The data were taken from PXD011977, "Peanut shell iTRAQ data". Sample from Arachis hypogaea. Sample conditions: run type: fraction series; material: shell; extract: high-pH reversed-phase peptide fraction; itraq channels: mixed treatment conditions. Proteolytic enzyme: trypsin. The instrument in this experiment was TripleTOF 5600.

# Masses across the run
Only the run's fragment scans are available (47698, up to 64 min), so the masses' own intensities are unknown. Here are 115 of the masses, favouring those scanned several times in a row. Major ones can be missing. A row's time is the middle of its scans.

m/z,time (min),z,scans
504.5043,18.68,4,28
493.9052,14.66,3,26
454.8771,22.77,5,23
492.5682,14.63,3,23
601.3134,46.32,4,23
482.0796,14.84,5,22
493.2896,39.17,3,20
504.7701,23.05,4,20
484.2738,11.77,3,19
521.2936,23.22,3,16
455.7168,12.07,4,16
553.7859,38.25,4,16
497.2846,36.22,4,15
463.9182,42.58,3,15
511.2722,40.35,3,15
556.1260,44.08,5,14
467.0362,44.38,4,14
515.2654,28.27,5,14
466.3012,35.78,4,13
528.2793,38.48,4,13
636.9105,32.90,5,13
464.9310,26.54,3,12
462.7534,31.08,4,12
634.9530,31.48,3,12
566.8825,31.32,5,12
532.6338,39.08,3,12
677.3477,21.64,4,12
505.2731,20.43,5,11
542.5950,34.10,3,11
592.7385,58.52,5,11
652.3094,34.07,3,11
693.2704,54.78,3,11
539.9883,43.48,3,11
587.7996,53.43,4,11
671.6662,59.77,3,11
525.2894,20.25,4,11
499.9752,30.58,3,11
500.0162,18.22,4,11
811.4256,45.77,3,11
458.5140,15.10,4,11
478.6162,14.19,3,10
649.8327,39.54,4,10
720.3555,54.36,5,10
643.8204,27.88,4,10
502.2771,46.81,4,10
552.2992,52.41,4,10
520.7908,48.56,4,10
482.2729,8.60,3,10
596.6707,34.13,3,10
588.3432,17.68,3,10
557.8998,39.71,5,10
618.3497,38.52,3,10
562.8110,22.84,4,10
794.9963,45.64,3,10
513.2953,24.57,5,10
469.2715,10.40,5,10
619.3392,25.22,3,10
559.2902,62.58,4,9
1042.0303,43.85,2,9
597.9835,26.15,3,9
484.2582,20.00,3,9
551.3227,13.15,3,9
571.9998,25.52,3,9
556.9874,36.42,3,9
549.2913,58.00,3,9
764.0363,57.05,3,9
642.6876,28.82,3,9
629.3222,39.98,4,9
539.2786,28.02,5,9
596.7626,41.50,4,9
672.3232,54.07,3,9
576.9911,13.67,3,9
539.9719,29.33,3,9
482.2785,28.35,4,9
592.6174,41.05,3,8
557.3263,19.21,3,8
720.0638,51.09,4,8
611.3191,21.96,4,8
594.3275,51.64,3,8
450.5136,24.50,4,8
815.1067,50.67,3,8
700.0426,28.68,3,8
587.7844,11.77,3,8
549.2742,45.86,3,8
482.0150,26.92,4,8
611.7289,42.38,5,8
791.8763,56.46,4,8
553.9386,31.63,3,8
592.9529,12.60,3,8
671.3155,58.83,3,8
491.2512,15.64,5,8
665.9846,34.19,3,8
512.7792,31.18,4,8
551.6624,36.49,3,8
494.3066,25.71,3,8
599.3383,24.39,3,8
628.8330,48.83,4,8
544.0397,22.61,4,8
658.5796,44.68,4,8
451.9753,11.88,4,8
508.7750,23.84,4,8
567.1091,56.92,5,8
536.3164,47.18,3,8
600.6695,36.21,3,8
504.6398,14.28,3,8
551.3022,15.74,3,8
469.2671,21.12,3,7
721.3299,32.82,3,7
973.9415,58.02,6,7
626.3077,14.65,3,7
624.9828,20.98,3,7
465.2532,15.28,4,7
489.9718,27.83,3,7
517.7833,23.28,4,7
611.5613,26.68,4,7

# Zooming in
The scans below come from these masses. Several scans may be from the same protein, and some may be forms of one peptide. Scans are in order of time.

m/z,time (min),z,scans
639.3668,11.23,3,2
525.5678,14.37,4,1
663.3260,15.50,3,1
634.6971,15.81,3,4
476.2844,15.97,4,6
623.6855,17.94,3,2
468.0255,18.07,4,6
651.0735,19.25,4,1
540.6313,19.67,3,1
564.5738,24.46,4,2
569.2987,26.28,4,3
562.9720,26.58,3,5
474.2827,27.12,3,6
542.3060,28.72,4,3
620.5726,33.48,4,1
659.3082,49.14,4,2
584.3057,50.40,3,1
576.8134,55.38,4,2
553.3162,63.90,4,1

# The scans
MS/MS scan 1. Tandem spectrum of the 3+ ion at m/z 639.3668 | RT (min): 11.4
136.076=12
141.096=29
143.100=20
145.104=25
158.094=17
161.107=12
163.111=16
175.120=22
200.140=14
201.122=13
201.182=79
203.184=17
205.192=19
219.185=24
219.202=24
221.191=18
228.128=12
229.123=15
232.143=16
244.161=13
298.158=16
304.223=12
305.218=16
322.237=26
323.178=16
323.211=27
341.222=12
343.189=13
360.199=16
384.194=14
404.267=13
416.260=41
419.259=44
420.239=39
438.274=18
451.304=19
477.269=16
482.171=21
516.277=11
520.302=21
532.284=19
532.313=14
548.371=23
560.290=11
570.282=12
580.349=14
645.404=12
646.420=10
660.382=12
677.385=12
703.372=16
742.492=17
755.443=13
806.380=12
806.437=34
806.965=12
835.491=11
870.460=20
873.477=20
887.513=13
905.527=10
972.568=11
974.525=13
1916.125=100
Proposed peptide: [iTRAQ8plex]-DGTVEVLRPPPK[iTRAQ8plex]
Estimated probability: 0.99
Other candidates: none
From: Alpha/beta hydrolase fold-3 domain-containing protein (Ahy_B10g103163, A0A444X3C5)
Identified fragments: p = 1916.125, b1 = 420.239, b5 = 806.437, y3++ = 323.211, y2 = 548.371, y1 = 451.304, y4 = 742.492, intact tag = 305.218, b2 = 477.269, b6-H2O = 887.513, y3 = 645.404, b4 = 677.385, b3-H2O = 560.290

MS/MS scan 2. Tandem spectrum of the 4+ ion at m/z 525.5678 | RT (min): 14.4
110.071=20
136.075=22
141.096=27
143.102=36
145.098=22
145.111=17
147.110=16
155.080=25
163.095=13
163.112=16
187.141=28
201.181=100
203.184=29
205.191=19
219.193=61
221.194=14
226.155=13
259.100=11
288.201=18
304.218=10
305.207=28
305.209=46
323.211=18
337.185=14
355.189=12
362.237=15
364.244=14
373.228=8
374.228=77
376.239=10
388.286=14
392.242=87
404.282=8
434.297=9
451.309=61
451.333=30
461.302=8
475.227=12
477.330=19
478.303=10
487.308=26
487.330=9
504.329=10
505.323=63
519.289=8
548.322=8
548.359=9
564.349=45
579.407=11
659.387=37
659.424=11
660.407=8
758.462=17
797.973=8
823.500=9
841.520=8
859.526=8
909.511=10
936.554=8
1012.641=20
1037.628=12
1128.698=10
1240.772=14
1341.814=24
Proposed peptide: [iTRAQ8plex]-SLPGVTIDEK[iTRAQ8plex]K[iTRAQ8plex]
Estimated probability: 0.99
Other candidates: none
From: Dihydrolipoyl dehydrogenase (Ahy_B01g055422, A0A445AW73)
Identified fragments: b1 = 392.242, b2 = 505.323, y1 = 451.309, intact tag = 305.209, y4++ = 564.349, b4 = 659.387, b2-H2O = 487.308, y6 = 1341.814, y3 = 1012.641, a2 = 477.330, b5 = 758.462, y5 = 1240.772, a1 = 364.244, y1++ = 226.155, int(PGVT) = 355.189, y1-NH3 = 434.297, y9++ = 797.973, b6 = 859.526, b6-H2O = 841.520

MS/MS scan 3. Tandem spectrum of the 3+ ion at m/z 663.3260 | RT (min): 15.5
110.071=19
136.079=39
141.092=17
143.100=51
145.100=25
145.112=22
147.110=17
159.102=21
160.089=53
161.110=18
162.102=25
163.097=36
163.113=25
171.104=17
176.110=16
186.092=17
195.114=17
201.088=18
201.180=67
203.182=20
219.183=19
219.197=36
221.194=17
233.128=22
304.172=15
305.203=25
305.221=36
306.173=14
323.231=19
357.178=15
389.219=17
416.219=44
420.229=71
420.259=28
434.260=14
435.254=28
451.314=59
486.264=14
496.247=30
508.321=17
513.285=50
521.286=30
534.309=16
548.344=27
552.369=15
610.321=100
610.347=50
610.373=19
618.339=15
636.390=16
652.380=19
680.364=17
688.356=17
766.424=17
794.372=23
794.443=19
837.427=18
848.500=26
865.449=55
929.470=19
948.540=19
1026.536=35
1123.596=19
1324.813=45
Proposed peptide: [iTRAQ8plex]-DPYNAPPYGVPPPGSR
Estimated probability: 0.99
Other candidates: none
From: C2 domain-containing protein (Ahy_A05g021939, A0A445CZ41)
Identified fragments: y6 = 610.321, b1 = 420.229, b5 = 865.449, y3++ = 160.089, y5 = 513.285, y4 = 416.219, y10 = 1026.536, y5-NH3 = 496.247, b4 = 794.372, a3 = 652.380, y9 = 929.470, y11 = 1123.596, a5 = 837.427, y8 = 766.424, b3 = 680.364

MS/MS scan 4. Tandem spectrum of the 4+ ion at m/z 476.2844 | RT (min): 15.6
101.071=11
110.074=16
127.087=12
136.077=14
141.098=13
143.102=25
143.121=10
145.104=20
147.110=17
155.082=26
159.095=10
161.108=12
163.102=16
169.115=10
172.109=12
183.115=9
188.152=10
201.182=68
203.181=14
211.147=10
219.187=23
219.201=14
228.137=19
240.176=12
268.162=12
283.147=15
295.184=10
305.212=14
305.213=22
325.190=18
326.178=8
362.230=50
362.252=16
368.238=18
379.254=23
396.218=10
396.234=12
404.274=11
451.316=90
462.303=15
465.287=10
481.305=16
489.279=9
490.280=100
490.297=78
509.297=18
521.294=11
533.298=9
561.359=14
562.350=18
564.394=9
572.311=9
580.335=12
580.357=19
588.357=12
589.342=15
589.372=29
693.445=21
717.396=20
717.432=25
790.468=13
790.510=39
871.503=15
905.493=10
Proposed peptide: [iTRAQ8plex]-GQVQPGLGAPLEK[iTRAQ8plex]
Estimated probability: 0.99
Other candidates: none
From: Thioredoxin domain-containing protein (Ahy_A03g011579, A0A445DR51)
Identified fragments: y1 = 451.316, b2 = 490.297, b1 = 362.230, y4 = 790.510, b3 = 589.372, b4 = 717.432, intact tag = 305.213, y3 = 693.445, y2 = 580.357, int(GLG) = 228.137, y2-H2O = 562.350, int(VQP) = 325.190, a2 = 462.303, int(QPG) = 283.147, b6 = 871.503, a3 = 561.359, imm. Q = 101.071

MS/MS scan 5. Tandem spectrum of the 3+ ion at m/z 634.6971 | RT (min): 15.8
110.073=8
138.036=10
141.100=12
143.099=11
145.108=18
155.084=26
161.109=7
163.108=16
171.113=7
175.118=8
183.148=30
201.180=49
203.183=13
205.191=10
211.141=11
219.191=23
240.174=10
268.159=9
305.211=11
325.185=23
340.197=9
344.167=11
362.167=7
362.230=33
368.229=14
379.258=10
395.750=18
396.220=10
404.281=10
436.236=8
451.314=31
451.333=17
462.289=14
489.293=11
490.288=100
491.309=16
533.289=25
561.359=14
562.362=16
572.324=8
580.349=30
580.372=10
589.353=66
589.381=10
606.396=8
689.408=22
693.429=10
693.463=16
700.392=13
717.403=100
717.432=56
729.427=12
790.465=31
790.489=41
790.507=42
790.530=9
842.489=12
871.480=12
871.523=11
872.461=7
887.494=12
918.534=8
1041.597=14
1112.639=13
Same neutral mass as scan 4, in a different charge state and at about the same time. Recurring here: scan 4's b1, b2, b4, y1 and y3.
Proposed peptide: [iTRAQ8plex]-GQVQPGLGAPLEK[iTRAQ8plex]
Estimated probability: 0.99
Other candidates: none
From: Thioredoxin domain-containing protein (Ahy_A03g011579, A0A445DR51)
Identified fragments: b2 = 490.288, b3 = 589.353, b4 = 717.432, y4 = 790.489, b1 = 362.230, y1 = 451.314, int(VQP) = 325.185, a4 = 689.408, y4++ = 395.750, y2-H2O = 562.362, b8 = 1041.597, a3 = 561.359, a2 = 462.289, b4-NH3 = 700.392, b9 = 1112.639, b6 = 871.480, intact tag = 305.211, y2 = 580.372, y3 = 693.429, int(QPGL) = 396.220, int(PGL) = 268.159, b3-NH3 = 572.324, y6 = 918.534

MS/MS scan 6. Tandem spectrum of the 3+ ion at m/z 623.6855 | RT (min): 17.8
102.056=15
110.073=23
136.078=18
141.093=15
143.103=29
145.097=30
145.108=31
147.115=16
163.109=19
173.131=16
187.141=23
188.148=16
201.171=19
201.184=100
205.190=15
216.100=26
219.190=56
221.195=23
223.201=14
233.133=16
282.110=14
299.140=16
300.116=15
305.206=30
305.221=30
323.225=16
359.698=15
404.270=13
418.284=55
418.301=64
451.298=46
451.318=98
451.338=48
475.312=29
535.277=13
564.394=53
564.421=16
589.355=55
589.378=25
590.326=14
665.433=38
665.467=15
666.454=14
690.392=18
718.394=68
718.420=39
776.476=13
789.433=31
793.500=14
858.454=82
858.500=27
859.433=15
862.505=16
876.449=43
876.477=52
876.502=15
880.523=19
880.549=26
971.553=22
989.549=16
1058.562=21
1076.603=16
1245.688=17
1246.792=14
Proposed peptide: [iTRAQ8plex]-LGNEASISQTIK[iTRAQ8plex]
Estimated probability: 0.99
Other candidates: none
From: DUF642 domain-containing protein (Ahy_B08g091074, A0A444Y1E4)
Identified fragments: y1 = 451.318, b6-H2O = 858.454, b4 = 718.394, b1 = 418.301, b3 = 589.355, y2 = 564.394, b6 = 876.477, y3 = 665.433, b5 = 789.433, intact tag = 305.206, b2 = 475.312, y5 = 880.549, b7-H2O = 971.553, b8-H2O = 1058.562, b7 = 989.549, b8 = 1076.603, y5-H2O = 862.505, imm. E = 102.056, b6-NH3 = 859.433, y4 = 793.500, y4-NH3 = 776.476

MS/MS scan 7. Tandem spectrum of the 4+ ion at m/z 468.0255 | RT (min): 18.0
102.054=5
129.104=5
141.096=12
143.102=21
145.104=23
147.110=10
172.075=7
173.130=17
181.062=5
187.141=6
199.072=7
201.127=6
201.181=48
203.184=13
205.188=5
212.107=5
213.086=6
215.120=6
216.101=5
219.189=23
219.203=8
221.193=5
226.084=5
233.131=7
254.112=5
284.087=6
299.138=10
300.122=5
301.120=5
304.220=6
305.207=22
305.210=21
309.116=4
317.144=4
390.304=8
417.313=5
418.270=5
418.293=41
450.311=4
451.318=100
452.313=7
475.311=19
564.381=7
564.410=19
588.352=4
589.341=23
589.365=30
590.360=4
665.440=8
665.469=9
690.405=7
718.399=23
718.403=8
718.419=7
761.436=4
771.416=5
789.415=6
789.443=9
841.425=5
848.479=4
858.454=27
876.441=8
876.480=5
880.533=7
The same neutral mass as scan 6, at another charge and at about the same time. Recurring here: scan 6's b2, b3, b4, b5, b6, y1, y3 and y5.
Proposed peptide: [iTRAQ8plex]-LGNEASISQTIK[iTRAQ8plex]
Estimated probability: 0.99
Other candidates: none
From: DUF642 domain-containing protein (Ahy_B08g091074, A0A444Y1E4)
Identified fragments: y1 = 451.318, b1 = 418.293, b3 = 589.365, b6-H2O = 858.454, intact tag = 305.210, y2 = 564.410, b2 = 475.311, int(SQT-H2O) = 299.138, b5 = 789.443, y3 = 665.440, a1 = 390.304, b4 = 718.403, a4 = 690.405, y5 = 880.533, imm. E = 102.054, b6 = 876.480, b5-H2O = 771.416, int(SQT) = 317.144, a6 = 848.479, a5 = 761.436, b3 isotope = 590.360

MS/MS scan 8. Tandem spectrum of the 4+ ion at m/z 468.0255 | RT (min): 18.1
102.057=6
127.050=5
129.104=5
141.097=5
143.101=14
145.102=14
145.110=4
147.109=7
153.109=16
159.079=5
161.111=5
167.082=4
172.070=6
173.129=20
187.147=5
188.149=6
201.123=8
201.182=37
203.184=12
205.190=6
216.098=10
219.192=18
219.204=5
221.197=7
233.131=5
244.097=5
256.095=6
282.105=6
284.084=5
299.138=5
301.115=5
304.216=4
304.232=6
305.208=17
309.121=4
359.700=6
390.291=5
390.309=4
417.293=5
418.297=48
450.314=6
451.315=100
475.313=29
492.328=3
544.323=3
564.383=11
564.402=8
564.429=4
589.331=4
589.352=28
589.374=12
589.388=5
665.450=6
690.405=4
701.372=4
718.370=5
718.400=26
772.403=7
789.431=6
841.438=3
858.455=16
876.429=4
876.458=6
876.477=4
Same precursor as scan 7 and at about the same time. Recurring here: scan 7's b2, b3, b4, b5, b6, y1, y2 and y3.
Proposed peptide: [iTRAQ8plex]-LGNEASISQTIK[iTRAQ8plex]
Estimated probability: 0.99
Other candidates: none
From: DUF642 domain-containing protein (Ahy_B08g091074, A0A444Y1E4)
Identified fragments: y1 = 451.315, b1 = 418.297, b2 = 475.313, b3 = 589.352, b4 = 718.400, int(SI-CO) = 173.129, intact tag = 305.208, b6-H2O = 858.455, int(SQ) = 216.098, y2 = 564.402, int(SI) = 201.123, b5-NH3 = 772.403, y3 = 665.450, int(GN) = 172.070, imm. E = 102.057, b5 = 789.431, int(AS) = 159.079, int(GNE) = 301.115, a4 = 690.405, b6 = 876.477, a1 = 390.309, b4-NH3 = 701.372

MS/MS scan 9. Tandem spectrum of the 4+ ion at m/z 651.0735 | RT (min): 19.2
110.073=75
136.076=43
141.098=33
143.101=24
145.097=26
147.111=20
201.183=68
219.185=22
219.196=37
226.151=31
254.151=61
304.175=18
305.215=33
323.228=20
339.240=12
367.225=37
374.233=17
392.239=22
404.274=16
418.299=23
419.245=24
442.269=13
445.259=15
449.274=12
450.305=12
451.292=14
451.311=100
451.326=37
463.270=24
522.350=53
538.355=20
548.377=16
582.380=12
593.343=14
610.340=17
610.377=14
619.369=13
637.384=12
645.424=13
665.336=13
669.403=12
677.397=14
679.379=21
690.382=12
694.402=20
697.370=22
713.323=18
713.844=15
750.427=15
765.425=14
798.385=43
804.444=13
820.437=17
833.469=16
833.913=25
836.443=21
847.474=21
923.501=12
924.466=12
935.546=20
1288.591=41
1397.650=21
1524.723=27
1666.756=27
Proposed peptide: [iTRAQ8plex]-SAFSPEYSN[Deamidated]HVAAVANEAK[iTRAQ8plex]
Estimated probability: 0.90
Other candidates: none
From: Alpha/beta hydrolase fold-3 domain-containing protein (Ahy_B10g103163, A0A444X3C5)
Identified fragments: y1 = 451.311, imm. H = 110.073, y2 = 522.350, imm. Y = 136.076, b12++ = 798.385, b9 = 1288.591, y1++ = 226.151, b13 = 1666.756, b11 = 1524.723, b13++ = 833.913, b2 = 463.270, b4 = 697.370, b1 = 392.239, y5 = 836.443, b4-H2O = 679.379, y6 = 935.546, b10++ = 713.323, b3 = 610.340, b2-H2O = 445.259, y4 = 765.425, b6 = 923.501

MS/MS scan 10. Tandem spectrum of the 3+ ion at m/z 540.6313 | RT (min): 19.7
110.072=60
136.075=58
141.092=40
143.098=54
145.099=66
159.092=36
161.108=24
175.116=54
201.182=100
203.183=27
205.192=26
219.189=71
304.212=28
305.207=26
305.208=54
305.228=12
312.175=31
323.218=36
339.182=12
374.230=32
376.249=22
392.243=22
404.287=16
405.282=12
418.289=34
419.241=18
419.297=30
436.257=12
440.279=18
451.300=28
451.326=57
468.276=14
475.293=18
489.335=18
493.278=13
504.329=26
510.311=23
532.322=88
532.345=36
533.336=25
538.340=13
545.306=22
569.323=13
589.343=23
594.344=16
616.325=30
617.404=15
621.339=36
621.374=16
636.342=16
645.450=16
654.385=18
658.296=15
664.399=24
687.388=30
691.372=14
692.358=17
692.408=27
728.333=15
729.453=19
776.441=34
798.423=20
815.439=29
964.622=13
Proposed peptide: [iTRAQ8plex]-STQALQAAEAGIR
Estimated probability: 0.99
Other candidates: none
From: Uncharacterized protein (Ahy_B03g067578, A0A445A764)
Identified fragments: intact tag = 305.208, y1 = 175.116, b3 = 621.339, y7 = 687.388, y6 = 616.325, y8 = 815.439, b4 = 692.408, a4 = 664.399, b1 = 392.243, y5 = 545.306, y8-NH3 = 798.423, b2-H2O = 475.293, b2 = 493.278

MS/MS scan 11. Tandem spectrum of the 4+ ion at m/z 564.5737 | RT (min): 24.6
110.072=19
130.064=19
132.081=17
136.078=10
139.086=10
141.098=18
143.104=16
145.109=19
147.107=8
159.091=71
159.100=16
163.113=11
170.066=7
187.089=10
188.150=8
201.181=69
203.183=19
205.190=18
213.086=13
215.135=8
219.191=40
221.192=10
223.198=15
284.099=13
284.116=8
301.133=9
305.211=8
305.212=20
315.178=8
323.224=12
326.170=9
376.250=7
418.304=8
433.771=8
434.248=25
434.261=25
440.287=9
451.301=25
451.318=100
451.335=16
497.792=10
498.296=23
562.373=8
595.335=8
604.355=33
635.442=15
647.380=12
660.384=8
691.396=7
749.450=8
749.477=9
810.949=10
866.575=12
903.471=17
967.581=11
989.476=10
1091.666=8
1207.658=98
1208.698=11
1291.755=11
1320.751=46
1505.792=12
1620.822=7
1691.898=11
Proposed peptide: [iTRAQ8plex]-EK[iTRAQ8plex]EPDIWNAIK[iTRAQ8plex]
Estimated probability: 0.99
Other candidates: none
From: phosphoenolpyruvate carboxykinase (ATP) (Ahy_A08g038631, A0A445BU86)
Identified fragments: y1 = 451.318, b5 = 1207.658, imm. W = 159.091, b6 = 1320.751, b5++ = 604.355, b1 = 434.261, b3++ = 498.296, y3 = 635.442, int(PD) = 213.086, b2 = 866.575, b9 = 1691.898, a3 = 967.581, b8++ = 810.949, int(PDI) = 326.170, y4 = 749.477, b2++ = 433.771, b5-H2O++ = 595.335, intact tag = 305.211, b8 = 1620.822

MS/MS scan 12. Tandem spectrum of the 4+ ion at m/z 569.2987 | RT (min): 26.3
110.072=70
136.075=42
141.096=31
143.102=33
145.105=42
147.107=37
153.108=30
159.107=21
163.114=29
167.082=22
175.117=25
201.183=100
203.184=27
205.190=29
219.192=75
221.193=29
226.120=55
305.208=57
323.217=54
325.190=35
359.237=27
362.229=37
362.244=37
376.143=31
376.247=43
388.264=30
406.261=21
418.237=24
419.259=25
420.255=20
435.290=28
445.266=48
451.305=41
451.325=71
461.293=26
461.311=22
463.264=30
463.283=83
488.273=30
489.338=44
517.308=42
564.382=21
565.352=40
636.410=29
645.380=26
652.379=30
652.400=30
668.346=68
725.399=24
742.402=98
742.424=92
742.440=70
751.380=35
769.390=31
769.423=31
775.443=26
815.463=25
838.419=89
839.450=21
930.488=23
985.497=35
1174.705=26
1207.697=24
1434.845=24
Proposed peptide: [iTRAQ8plex]-TFDTLEGADPSSLANK[iTRAQ8plex]
Estimated probability: 0.90
Other candidates: none
From: Thioredoxin domain-containing protein (Ahy_A03g011579, A0A445DR51)
Identified fragments: y1 = 451.325, b3 = 668.346, intact tag = 305.208, y2 = 565.352, b4-H2O = 751.380, b4 = 769.390, y3 = 636.410, b1 = 406.261

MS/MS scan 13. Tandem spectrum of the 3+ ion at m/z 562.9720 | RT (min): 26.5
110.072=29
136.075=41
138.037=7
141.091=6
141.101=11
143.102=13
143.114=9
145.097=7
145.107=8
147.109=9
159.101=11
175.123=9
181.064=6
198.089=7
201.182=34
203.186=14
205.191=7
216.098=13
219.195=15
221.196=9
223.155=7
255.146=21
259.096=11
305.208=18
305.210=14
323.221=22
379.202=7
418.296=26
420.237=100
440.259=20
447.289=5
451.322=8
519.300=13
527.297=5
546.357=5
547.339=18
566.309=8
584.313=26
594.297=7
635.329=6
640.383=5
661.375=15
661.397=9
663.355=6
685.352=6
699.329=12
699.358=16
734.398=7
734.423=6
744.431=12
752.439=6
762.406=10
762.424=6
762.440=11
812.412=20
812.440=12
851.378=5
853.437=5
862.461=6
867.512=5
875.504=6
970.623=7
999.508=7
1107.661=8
Proposed peptide: [iTRAQ8plex]-LENTLLDGSPAPR
Estimated probability: 0.99
Other candidates: none
From: non-specific serine/threonine protein kinase (Ahy_A08g041035, A0A445C1F4)
Identified fragments: b1 = 418.296, y6 = 584.313, y2-NH3 = 255.146, y8 = 812.412, y4 = 440.259, b2 = 547.339, b3 = 661.375, intact tag = 305.210, y7 = 699.329, b4-H2O = 744.431, y1 = 175.123, y6-H2O = 566.309, b6-H2O = 970.623, y12++ = 635.329, a4 = 734.423, b4 = 762.424, b5 = 875.504, y5 = 527.297

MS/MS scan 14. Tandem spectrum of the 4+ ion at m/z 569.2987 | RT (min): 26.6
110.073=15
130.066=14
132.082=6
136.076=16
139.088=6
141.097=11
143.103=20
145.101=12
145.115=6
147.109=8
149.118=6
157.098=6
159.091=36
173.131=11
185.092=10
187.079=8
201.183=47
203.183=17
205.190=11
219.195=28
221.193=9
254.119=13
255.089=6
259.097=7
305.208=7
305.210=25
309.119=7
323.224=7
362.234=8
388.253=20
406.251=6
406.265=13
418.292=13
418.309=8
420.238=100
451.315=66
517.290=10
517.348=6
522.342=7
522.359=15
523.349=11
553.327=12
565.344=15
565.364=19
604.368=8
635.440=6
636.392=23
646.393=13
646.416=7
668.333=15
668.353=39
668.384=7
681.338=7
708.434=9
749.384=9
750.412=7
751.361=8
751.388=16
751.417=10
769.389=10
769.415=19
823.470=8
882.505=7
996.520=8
The same precursor as scan 12 and at about the same time. The peaks in common include that scan's b1, b3, y1 and y2.
Proposed peptide: [iTRAQ8plex]-TFDTLEGADPSSLANK[iTRAQ8plex]
Estimated probability: 0.99
Other candidates: none
From: Thioredoxin domain-containing protein (Ahy_A03g011579, A0A445DR51)
Identified fragments: y1 = 451.315, b3 = 668.353, intact tag = 305.210, y3 = 636.392, b4 = 769.415, y2 = 565.364, b4-H2O = 751.388, b1 = 406.265, b2 = 553.327, b5 = 882.505

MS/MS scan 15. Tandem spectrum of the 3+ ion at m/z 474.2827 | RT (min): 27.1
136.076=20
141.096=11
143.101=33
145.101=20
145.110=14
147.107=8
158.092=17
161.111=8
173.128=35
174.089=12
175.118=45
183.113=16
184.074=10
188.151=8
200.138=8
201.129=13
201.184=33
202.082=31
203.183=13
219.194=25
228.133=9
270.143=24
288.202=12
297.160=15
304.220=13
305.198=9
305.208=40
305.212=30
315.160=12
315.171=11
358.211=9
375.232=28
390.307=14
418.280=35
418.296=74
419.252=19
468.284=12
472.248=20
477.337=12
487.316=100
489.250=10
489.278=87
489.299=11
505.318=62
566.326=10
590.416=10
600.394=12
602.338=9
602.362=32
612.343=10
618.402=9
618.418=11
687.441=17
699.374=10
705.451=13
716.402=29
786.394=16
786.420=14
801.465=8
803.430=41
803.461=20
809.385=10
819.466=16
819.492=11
Proposed peptide: [iTRAQ8plex]-LSLSNINSLR
Estimated probability: 0.99
Other candidates: none
From: Peroxidase (Ahy_A10g047994, A0A445B449)
Identified fragments: b2-H2O = 487.316, y4 = 489.278, b1 = 418.296, b2 = 505.318, y1 = 175.118, y7 = 803.430, y5 = 602.362, int(SN) = 202.082, intact tag = 305.212, y6 = 716.402, y3 = 375.232, y4-NH3 = 472.248, y1-NH3 = 158.092, b4-H2O = 687.441, int(LSN-H2O) = 297.160, y7-NH3 = 786.420, a1 = 390.307, b4 = 705.451, b3-H2O = 600.394, int(SN-CO) = 174.089, a2 = 477.337, p-H2O+++ = 468.284, y2 = 288.202, int(LSN) = 315.171, b5 = 819.492, b3 = 618.418, y6-NH3 = 699.374, a3 = 590.416, int(SN-H2O) = 184.074, int(NI) = 228.133, y3-NH3 = 358.211, b5-H2O = 801.465, int(NI-CO) = 200.138

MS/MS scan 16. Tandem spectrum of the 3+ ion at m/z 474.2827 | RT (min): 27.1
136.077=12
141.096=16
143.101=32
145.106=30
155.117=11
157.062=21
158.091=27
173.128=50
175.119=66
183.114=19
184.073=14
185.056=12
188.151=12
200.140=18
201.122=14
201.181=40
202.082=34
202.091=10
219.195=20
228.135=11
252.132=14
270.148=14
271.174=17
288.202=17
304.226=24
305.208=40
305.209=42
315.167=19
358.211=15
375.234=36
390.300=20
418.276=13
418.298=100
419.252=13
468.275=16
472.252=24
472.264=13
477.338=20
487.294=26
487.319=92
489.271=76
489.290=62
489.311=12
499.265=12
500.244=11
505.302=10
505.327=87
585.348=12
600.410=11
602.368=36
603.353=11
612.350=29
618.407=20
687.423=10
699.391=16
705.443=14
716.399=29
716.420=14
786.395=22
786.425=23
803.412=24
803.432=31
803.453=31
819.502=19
The same precursor as scan 15 and at about the same time. The peaks in common include that scan's b5, y1, y2, y3, y4, y5, y6 and y7.
Proposed peptide: [iTRAQ8plex]-LSLSNINSLR
Estimated probability: 0.99
Other candidates: none
From: Peroxidase (Ahy_A10g047994, A0A445B449)
Identified fragments: b1 = 418.298, b2-H2O = 487.319, b2 = 505.327, y4 = 489.271, y1 = 175.119, int(SL-CO) = 173.128, intact tag = 305.209, y5 = 602.368, y3 = 375.234, int(SN) = 202.082, y7 = 803.432, y6 = 716.399, y1-NH3 = 158.091, y4-NH3 = 472.252, y7-NH3 = 786.425, a1 = 390.300, a2 = 477.338, b3 = 618.407, int(SL-H2O) = 183.114, int(LSN) = 315.167, b5 = 819.502, int(NI-CO) = 200.140, y2 = 288.202, y2-NH3 = 271.174, p-H2O+++ = 468.275, y6-NH3 = 699.391, y3-NH3 = 358.211, int(SL) = 201.122, int(SN-H2O) = 184.073, b4 = 705.443, y5-NH3 = 585.348, int(NI) = 228.135, b3-H2O = 600.410, b4-H2O = 687.423

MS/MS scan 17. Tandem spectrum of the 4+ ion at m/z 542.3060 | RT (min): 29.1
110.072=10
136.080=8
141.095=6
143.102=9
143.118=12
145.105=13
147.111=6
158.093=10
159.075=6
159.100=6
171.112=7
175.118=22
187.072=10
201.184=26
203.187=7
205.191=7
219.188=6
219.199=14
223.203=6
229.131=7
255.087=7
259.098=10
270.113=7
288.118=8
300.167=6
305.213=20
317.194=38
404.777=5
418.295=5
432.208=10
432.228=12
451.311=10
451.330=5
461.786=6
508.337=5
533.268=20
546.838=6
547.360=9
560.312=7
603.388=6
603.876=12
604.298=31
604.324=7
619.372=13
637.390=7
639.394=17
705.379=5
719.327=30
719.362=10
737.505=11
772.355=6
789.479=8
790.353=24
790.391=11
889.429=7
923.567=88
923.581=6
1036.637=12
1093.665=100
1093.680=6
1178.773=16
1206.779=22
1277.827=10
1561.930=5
Proposed peptide: [iTRAQ8plex]-K[iTRAQ8plex]ADIGIAVADATDAAR
Estimated probability: 0.99
Other candidates: none
From: Plasma membrane ATPase (Ahy_A04g020463, A0A445DHT1)
Identified fragments: y3 = 317.194, y6 = 604.298, y7 = 719.327, y8 = 790.353, b6 = 1206.779, y1 = 175.118, intact tag = 305.213, y5 = 533.268, b7++ = 639.394, a6 = 1178.773, b4 = 1036.637, y4 = 432.228, b6++ = 603.876, b1 = 737.505, b7 = 1277.827, y1-NH3 = 158.093, b5++ = 547.360, int(DAT) = 288.118, y2-NH3 = 229.131, y9 = 889.429, y3-NH3 = 300.167, b5 = 1093.680, y8-H2O = 772.355, y3++ = 159.100, b3 = 923.581, b2++ = 404.777

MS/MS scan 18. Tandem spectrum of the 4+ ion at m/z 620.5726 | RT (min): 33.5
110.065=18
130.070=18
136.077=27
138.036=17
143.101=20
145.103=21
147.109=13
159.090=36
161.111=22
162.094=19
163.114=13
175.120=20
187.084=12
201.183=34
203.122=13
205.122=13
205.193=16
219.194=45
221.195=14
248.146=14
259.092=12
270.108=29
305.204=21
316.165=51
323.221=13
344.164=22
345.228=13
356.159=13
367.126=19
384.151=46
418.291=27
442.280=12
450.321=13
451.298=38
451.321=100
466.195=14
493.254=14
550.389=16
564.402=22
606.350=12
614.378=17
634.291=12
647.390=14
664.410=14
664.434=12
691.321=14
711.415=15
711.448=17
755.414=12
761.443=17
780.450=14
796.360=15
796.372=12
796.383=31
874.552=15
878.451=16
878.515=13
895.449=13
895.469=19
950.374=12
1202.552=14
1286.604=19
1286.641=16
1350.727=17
Proposed peptide: [iTRAQ8plex]-LGMGTNMYPSSSLLGQSK[iTRAQ8plex]
Estimated probability: 0.60
Other candidates: none
From: a variant or close relative of Plasma membrane ATPase (Ahy_A04g020463, A0A445DHT1), if the peptide is right
Identified fragments: y1 = 451.321, imm. Y = 136.077, b1 = 418.291, b6 = 878.451, b3 = 606.350

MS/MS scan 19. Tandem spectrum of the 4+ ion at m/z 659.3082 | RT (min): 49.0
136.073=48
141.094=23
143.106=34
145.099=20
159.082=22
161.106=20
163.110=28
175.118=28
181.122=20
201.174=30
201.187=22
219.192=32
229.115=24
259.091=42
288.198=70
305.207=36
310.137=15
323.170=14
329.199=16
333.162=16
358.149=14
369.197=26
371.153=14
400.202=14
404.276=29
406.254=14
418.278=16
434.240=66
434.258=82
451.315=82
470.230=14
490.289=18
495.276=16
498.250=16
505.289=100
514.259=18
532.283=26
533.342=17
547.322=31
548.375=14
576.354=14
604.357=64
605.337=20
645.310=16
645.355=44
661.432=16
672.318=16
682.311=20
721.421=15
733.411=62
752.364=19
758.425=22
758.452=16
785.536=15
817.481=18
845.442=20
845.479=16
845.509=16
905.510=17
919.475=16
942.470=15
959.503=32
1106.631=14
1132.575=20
Proposed peptide: [iTRAQ8plex]-EAVEEGGSSYSQFNSLIEDLR
Estimated probability: 0.99
Other candidates: none
From: Glycosyltransferase (Ahy_A03g014487, A0A445DY27)
Identified fragments: b2 = 505.289, b1 = 434.258, y2 = 288.198, b3 = 604.357, b4 = 733.411, imm. Y = 136.073, y5 = 645.355, int(EE) = 259.091, intact tag = 305.207, y8 = 959.503, y1 = 175.118, y4 = 532.283, int(VE) = 229.115, b9-H2O = 1132.575, y4-H2O = 514.259, b6 = 919.475, y7 = 845.479, y6 = 758.452, y8-NH3 = 942.470, a1 = 406.254, y5++ = 323.170, a3 = 576.354

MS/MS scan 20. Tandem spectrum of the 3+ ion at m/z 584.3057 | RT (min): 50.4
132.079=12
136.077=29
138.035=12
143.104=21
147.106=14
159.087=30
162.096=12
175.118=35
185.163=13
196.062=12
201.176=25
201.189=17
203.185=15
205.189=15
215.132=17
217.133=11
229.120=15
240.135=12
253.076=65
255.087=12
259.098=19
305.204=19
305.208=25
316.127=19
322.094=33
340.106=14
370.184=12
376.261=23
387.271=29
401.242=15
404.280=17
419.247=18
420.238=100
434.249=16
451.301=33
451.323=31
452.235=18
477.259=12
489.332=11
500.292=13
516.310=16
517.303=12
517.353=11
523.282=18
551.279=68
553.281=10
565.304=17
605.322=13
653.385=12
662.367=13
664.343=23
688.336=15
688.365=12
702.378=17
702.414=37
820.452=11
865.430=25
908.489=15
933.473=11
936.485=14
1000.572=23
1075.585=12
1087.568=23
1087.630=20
Proposed peptide: [iTRAQ8plex]-DMISGGALWELVR
Estimated probability: 0.99
Other candidates: none
From: Kinesin-like protein (Ahy_A02g005324, A0A445E699)
Identified fragments: b1 = 420.238, b2 = 551.279, y1 = 175.118, y3 = 387.271, intact tag = 305.208, b6 = 865.430, b3 = 664.343, y10 = 1087.568, y9 = 1000.572, a2 = 523.282, y5 = 702.378, y4 = 516.310, b7 = 936.485

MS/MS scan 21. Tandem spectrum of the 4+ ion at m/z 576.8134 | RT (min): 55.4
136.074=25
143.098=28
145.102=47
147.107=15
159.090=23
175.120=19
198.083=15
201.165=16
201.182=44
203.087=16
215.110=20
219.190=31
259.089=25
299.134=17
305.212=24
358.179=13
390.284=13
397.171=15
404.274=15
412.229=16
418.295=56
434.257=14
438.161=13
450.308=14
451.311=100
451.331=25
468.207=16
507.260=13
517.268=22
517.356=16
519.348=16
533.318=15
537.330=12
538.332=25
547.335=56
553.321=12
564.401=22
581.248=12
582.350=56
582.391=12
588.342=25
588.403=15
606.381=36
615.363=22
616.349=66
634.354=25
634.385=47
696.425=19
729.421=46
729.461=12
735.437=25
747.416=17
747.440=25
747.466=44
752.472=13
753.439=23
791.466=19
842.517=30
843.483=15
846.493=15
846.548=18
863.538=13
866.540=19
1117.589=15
Proposed peptide: [iTRAQ8plex]-LESLVN[Deamidated]SSPVMLFMK[iTRAQ8plex]
Estimated probability: 0.65
Other candidates: [iTRAQ8plex]-LESLVNSSPVMLFMK[iTRAQ8plex] isolated at M+1, 0.25
A deamidated peptide is hard to tell from a heavier isotope of the unmodified one.
From: Thioredoxin domain-containing protein (Ahy_A03g011579, A0A445DR51)
Identified fragments for the leading candidate: y1 = 451.311, b3-H2O = 616.349, y2 = 582.350, b1 = 418.295, b2 = 547.335, b3 = 634.385, y3 = 729.421, b4 = 747.466, a3 = 606.381, y4 = 842.517, intact tag = 305.212, b5 = 846.548, a2 = 519.348, b8-H2O = 1117.589, b4-H2O = 729.461

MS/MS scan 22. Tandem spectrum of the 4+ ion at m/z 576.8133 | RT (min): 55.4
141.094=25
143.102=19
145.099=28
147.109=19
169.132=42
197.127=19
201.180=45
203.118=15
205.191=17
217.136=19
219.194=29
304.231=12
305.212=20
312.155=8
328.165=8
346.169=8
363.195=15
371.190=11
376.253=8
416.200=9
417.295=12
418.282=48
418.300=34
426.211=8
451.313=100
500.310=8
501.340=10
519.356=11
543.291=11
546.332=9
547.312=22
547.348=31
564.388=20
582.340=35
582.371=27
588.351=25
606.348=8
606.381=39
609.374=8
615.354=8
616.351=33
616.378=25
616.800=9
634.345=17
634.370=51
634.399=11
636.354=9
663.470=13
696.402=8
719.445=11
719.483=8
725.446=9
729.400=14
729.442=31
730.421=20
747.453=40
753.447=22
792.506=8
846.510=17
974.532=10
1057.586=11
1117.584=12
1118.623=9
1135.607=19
Proposed peptide: [iTRAQ8plex]-LESLVN[Deamidated]SSPVMLFMK[iTRAQ8plex]
Estimated probability: 0.65
Other candidates: [iTRAQ8plex]-LESLVNSSPVMLFMK[iTRAQ8plex] isolated at M+1, 0.15
A deamidated peptide is hard to tell from a heavier isotope of the unmodified one.
From: Thioredoxin domain-containing protein (Ahy_A03g011579, A0A445DR51), if the peptide is right
Identified fragments for the leading candidate: y1 = 451.313, b3 = 634.370, b4 = 747.453, a3 = 606.381, b1 = 418.300, b3-H2O = 616.351, y3 = 729.442, b2 = 547.348, y2 = 582.371, intact tag = 305.212, b8 = 1135.607, b5 = 846.510, b8-H2O = 1117.584, a2 = 519.356, int(SSPV) = 371.190, b8-NH3 = 1118.623, int(PVM) = 328.165

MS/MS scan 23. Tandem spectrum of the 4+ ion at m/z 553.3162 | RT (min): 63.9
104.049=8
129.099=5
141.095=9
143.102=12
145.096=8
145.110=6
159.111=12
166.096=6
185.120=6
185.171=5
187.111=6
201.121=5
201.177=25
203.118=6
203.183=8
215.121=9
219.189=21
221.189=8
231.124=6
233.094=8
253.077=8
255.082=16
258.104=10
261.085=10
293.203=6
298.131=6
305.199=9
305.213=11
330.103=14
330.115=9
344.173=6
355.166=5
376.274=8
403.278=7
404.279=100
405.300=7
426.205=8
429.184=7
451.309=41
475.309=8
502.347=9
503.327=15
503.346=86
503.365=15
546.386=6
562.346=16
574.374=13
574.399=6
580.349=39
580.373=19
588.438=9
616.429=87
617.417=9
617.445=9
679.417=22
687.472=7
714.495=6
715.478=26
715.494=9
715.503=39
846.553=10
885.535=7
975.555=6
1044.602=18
Proposed peptide: [iTRAQ8plex]-VVLVMESVADALVEK[iTRAQ8plex]
Estimated probability: 0.99
Other candidates: none
From: NADP-dependent glyceraldehyde-3-phosphate dehydrogenase (Ahy_A01g001353, A0A445ENB5)
Identified fragments: b1 = 404.279, b3 = 616.429, b2 = 503.346, y1 = 451.309, y2 = 580.349, b4 = 715.503, y3 = 679.417, b7-H2O = 1044.602, y2-H2O = 562.346, intact tag = 305.213, int(ME) = 261.085, b5 = 846.553, int(ADA) = 258.104, a3 = 588.438, a1 = 376.274, int(ME-CO) = 233.094, b6 = 975.555

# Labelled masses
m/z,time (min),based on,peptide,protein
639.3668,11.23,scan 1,[iTRAQ8plex]-DGTVEVLRPPPK[iTRAQ8plex],Alpha/beta hydrolase fold-3 domain-containing protein (A0A444X3C5)
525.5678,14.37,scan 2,[iTRAQ8plex]-SLPGVTIDEK[iTRAQ8plex]K[iTRAQ8plex],Dihydrolipoyl dehydrogenase (A0A445AW73)
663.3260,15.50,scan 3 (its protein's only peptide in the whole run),[iTRAQ8plex]-DPYNAPPYGVPPPGSR,C2 domain-containing protein (A0A445CZ41) (rests on one peptide)
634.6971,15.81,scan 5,[iTRAQ8plex]-GQVQPGLGAPLEK[iTRAQ8plex],Thioredoxin domain-containing protein (A0A445DR51)
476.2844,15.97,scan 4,[iTRAQ8plex]-GQVQPGLGAPLEK[iTRAQ8plex],Thioredoxin domain-containing protein (A0A445DR51)
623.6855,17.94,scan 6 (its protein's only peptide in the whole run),[iTRAQ8plex]-LGNEASISQTIK[iTRAQ8plex],DUF642 domain-containing protein (A0A444Y1E4) (rests on one peptide)
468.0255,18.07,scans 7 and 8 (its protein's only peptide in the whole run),[iTRAQ8plex]-LGNEASISQTIK[iTRAQ8plex],DUF642 domain-containing protein (A0A444Y1E4) (rests on one peptide)
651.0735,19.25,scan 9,[iTRAQ8plex]-SAFSPEYSN[Deamidated]HVAAVANEAK[iTRAQ8plex],Alpha/beta hydrolase fold-3 domain-containing protein (A0A444X3C5)
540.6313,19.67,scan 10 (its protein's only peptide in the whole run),[iTRAQ8plex]-STQALQAAEAGIR,Uncharacterized protein (A0A445A764) (rests on one peptide)
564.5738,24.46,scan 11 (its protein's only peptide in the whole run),[iTRAQ8plex]-EK[iTRAQ8plex]EPDIWNAIK[iTRAQ8plex],phosphoenolpyruvate carboxykinase (ATP) (A0A445BU86) (rests on one peptide)
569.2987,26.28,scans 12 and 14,[iTRAQ8plex]-TFDTLEGADPSSLANK[iTRAQ8plex],Thioredoxin domain-containing protein (A0A445DR51)
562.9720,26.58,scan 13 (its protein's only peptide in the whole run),[iTRAQ8plex]-LENTLLDGSPAPR,non-specific serine/threonine protein kinase (A0A445C1F4) (rests on one peptide)
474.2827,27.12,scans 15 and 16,[iTRAQ8plex]-LSLSNINSLR,Peroxidase (A0A445B449)
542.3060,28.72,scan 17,[iTRAQ8plex]-K[iTRAQ8plex]ADIGIAVADATDAAR,Plasma membrane ATPase (A0A445DHT1)
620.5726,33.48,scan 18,[iTRAQ8plex]-LGMGTNMYPSSSLLGQSK[iTRAQ8plex] (uncertain),"a variant or close relative of Plasma membrane ATPase (A0A445DHT1), if the peptide is right"
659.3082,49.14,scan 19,[iTRAQ8plex]-EAVEEGGSSYSQFNSLIEDLR,Glycosyltransferase (A0A445DY27)
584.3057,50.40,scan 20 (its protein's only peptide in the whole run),[iTRAQ8plex]-DMISGGALWELVR,Kinesin-like protein (A0A445E699) (rests on one peptide)
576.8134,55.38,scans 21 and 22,[iTRAQ8plex]-LESLVN[Deamidated]SSPVMLFMK[iTRAQ8plex] (uncertain),Thioredoxin domain-containing protein (A0A445DR51)
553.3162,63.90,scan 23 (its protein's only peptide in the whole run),[iTRAQ8plex]-VVLVMESVADALVEK[iTRAQ8plex],NADP-dependent glyceraldehyde-3-phosphate dehydrogenase (A0A445ENB5) (rests on one peptide)

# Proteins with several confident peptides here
- Scans 1 and 9: 2 peptides of Alpha/beta hydrolase fold-3 domain-containing protein (Ahy_B10g103163, A0A444X3C5). These scans cover residues 23-34 and 89-107 of its 305 residues.
- Scans 4, 5, 12, 14 and 21: 3 peptides of Thioredoxin domain-containing protein (Ahy_A03g011579, A0A445DR51). These scans cover residues 87-102, 147-159 and 290-304 of its 491 residues. Scan 22 may belong here too.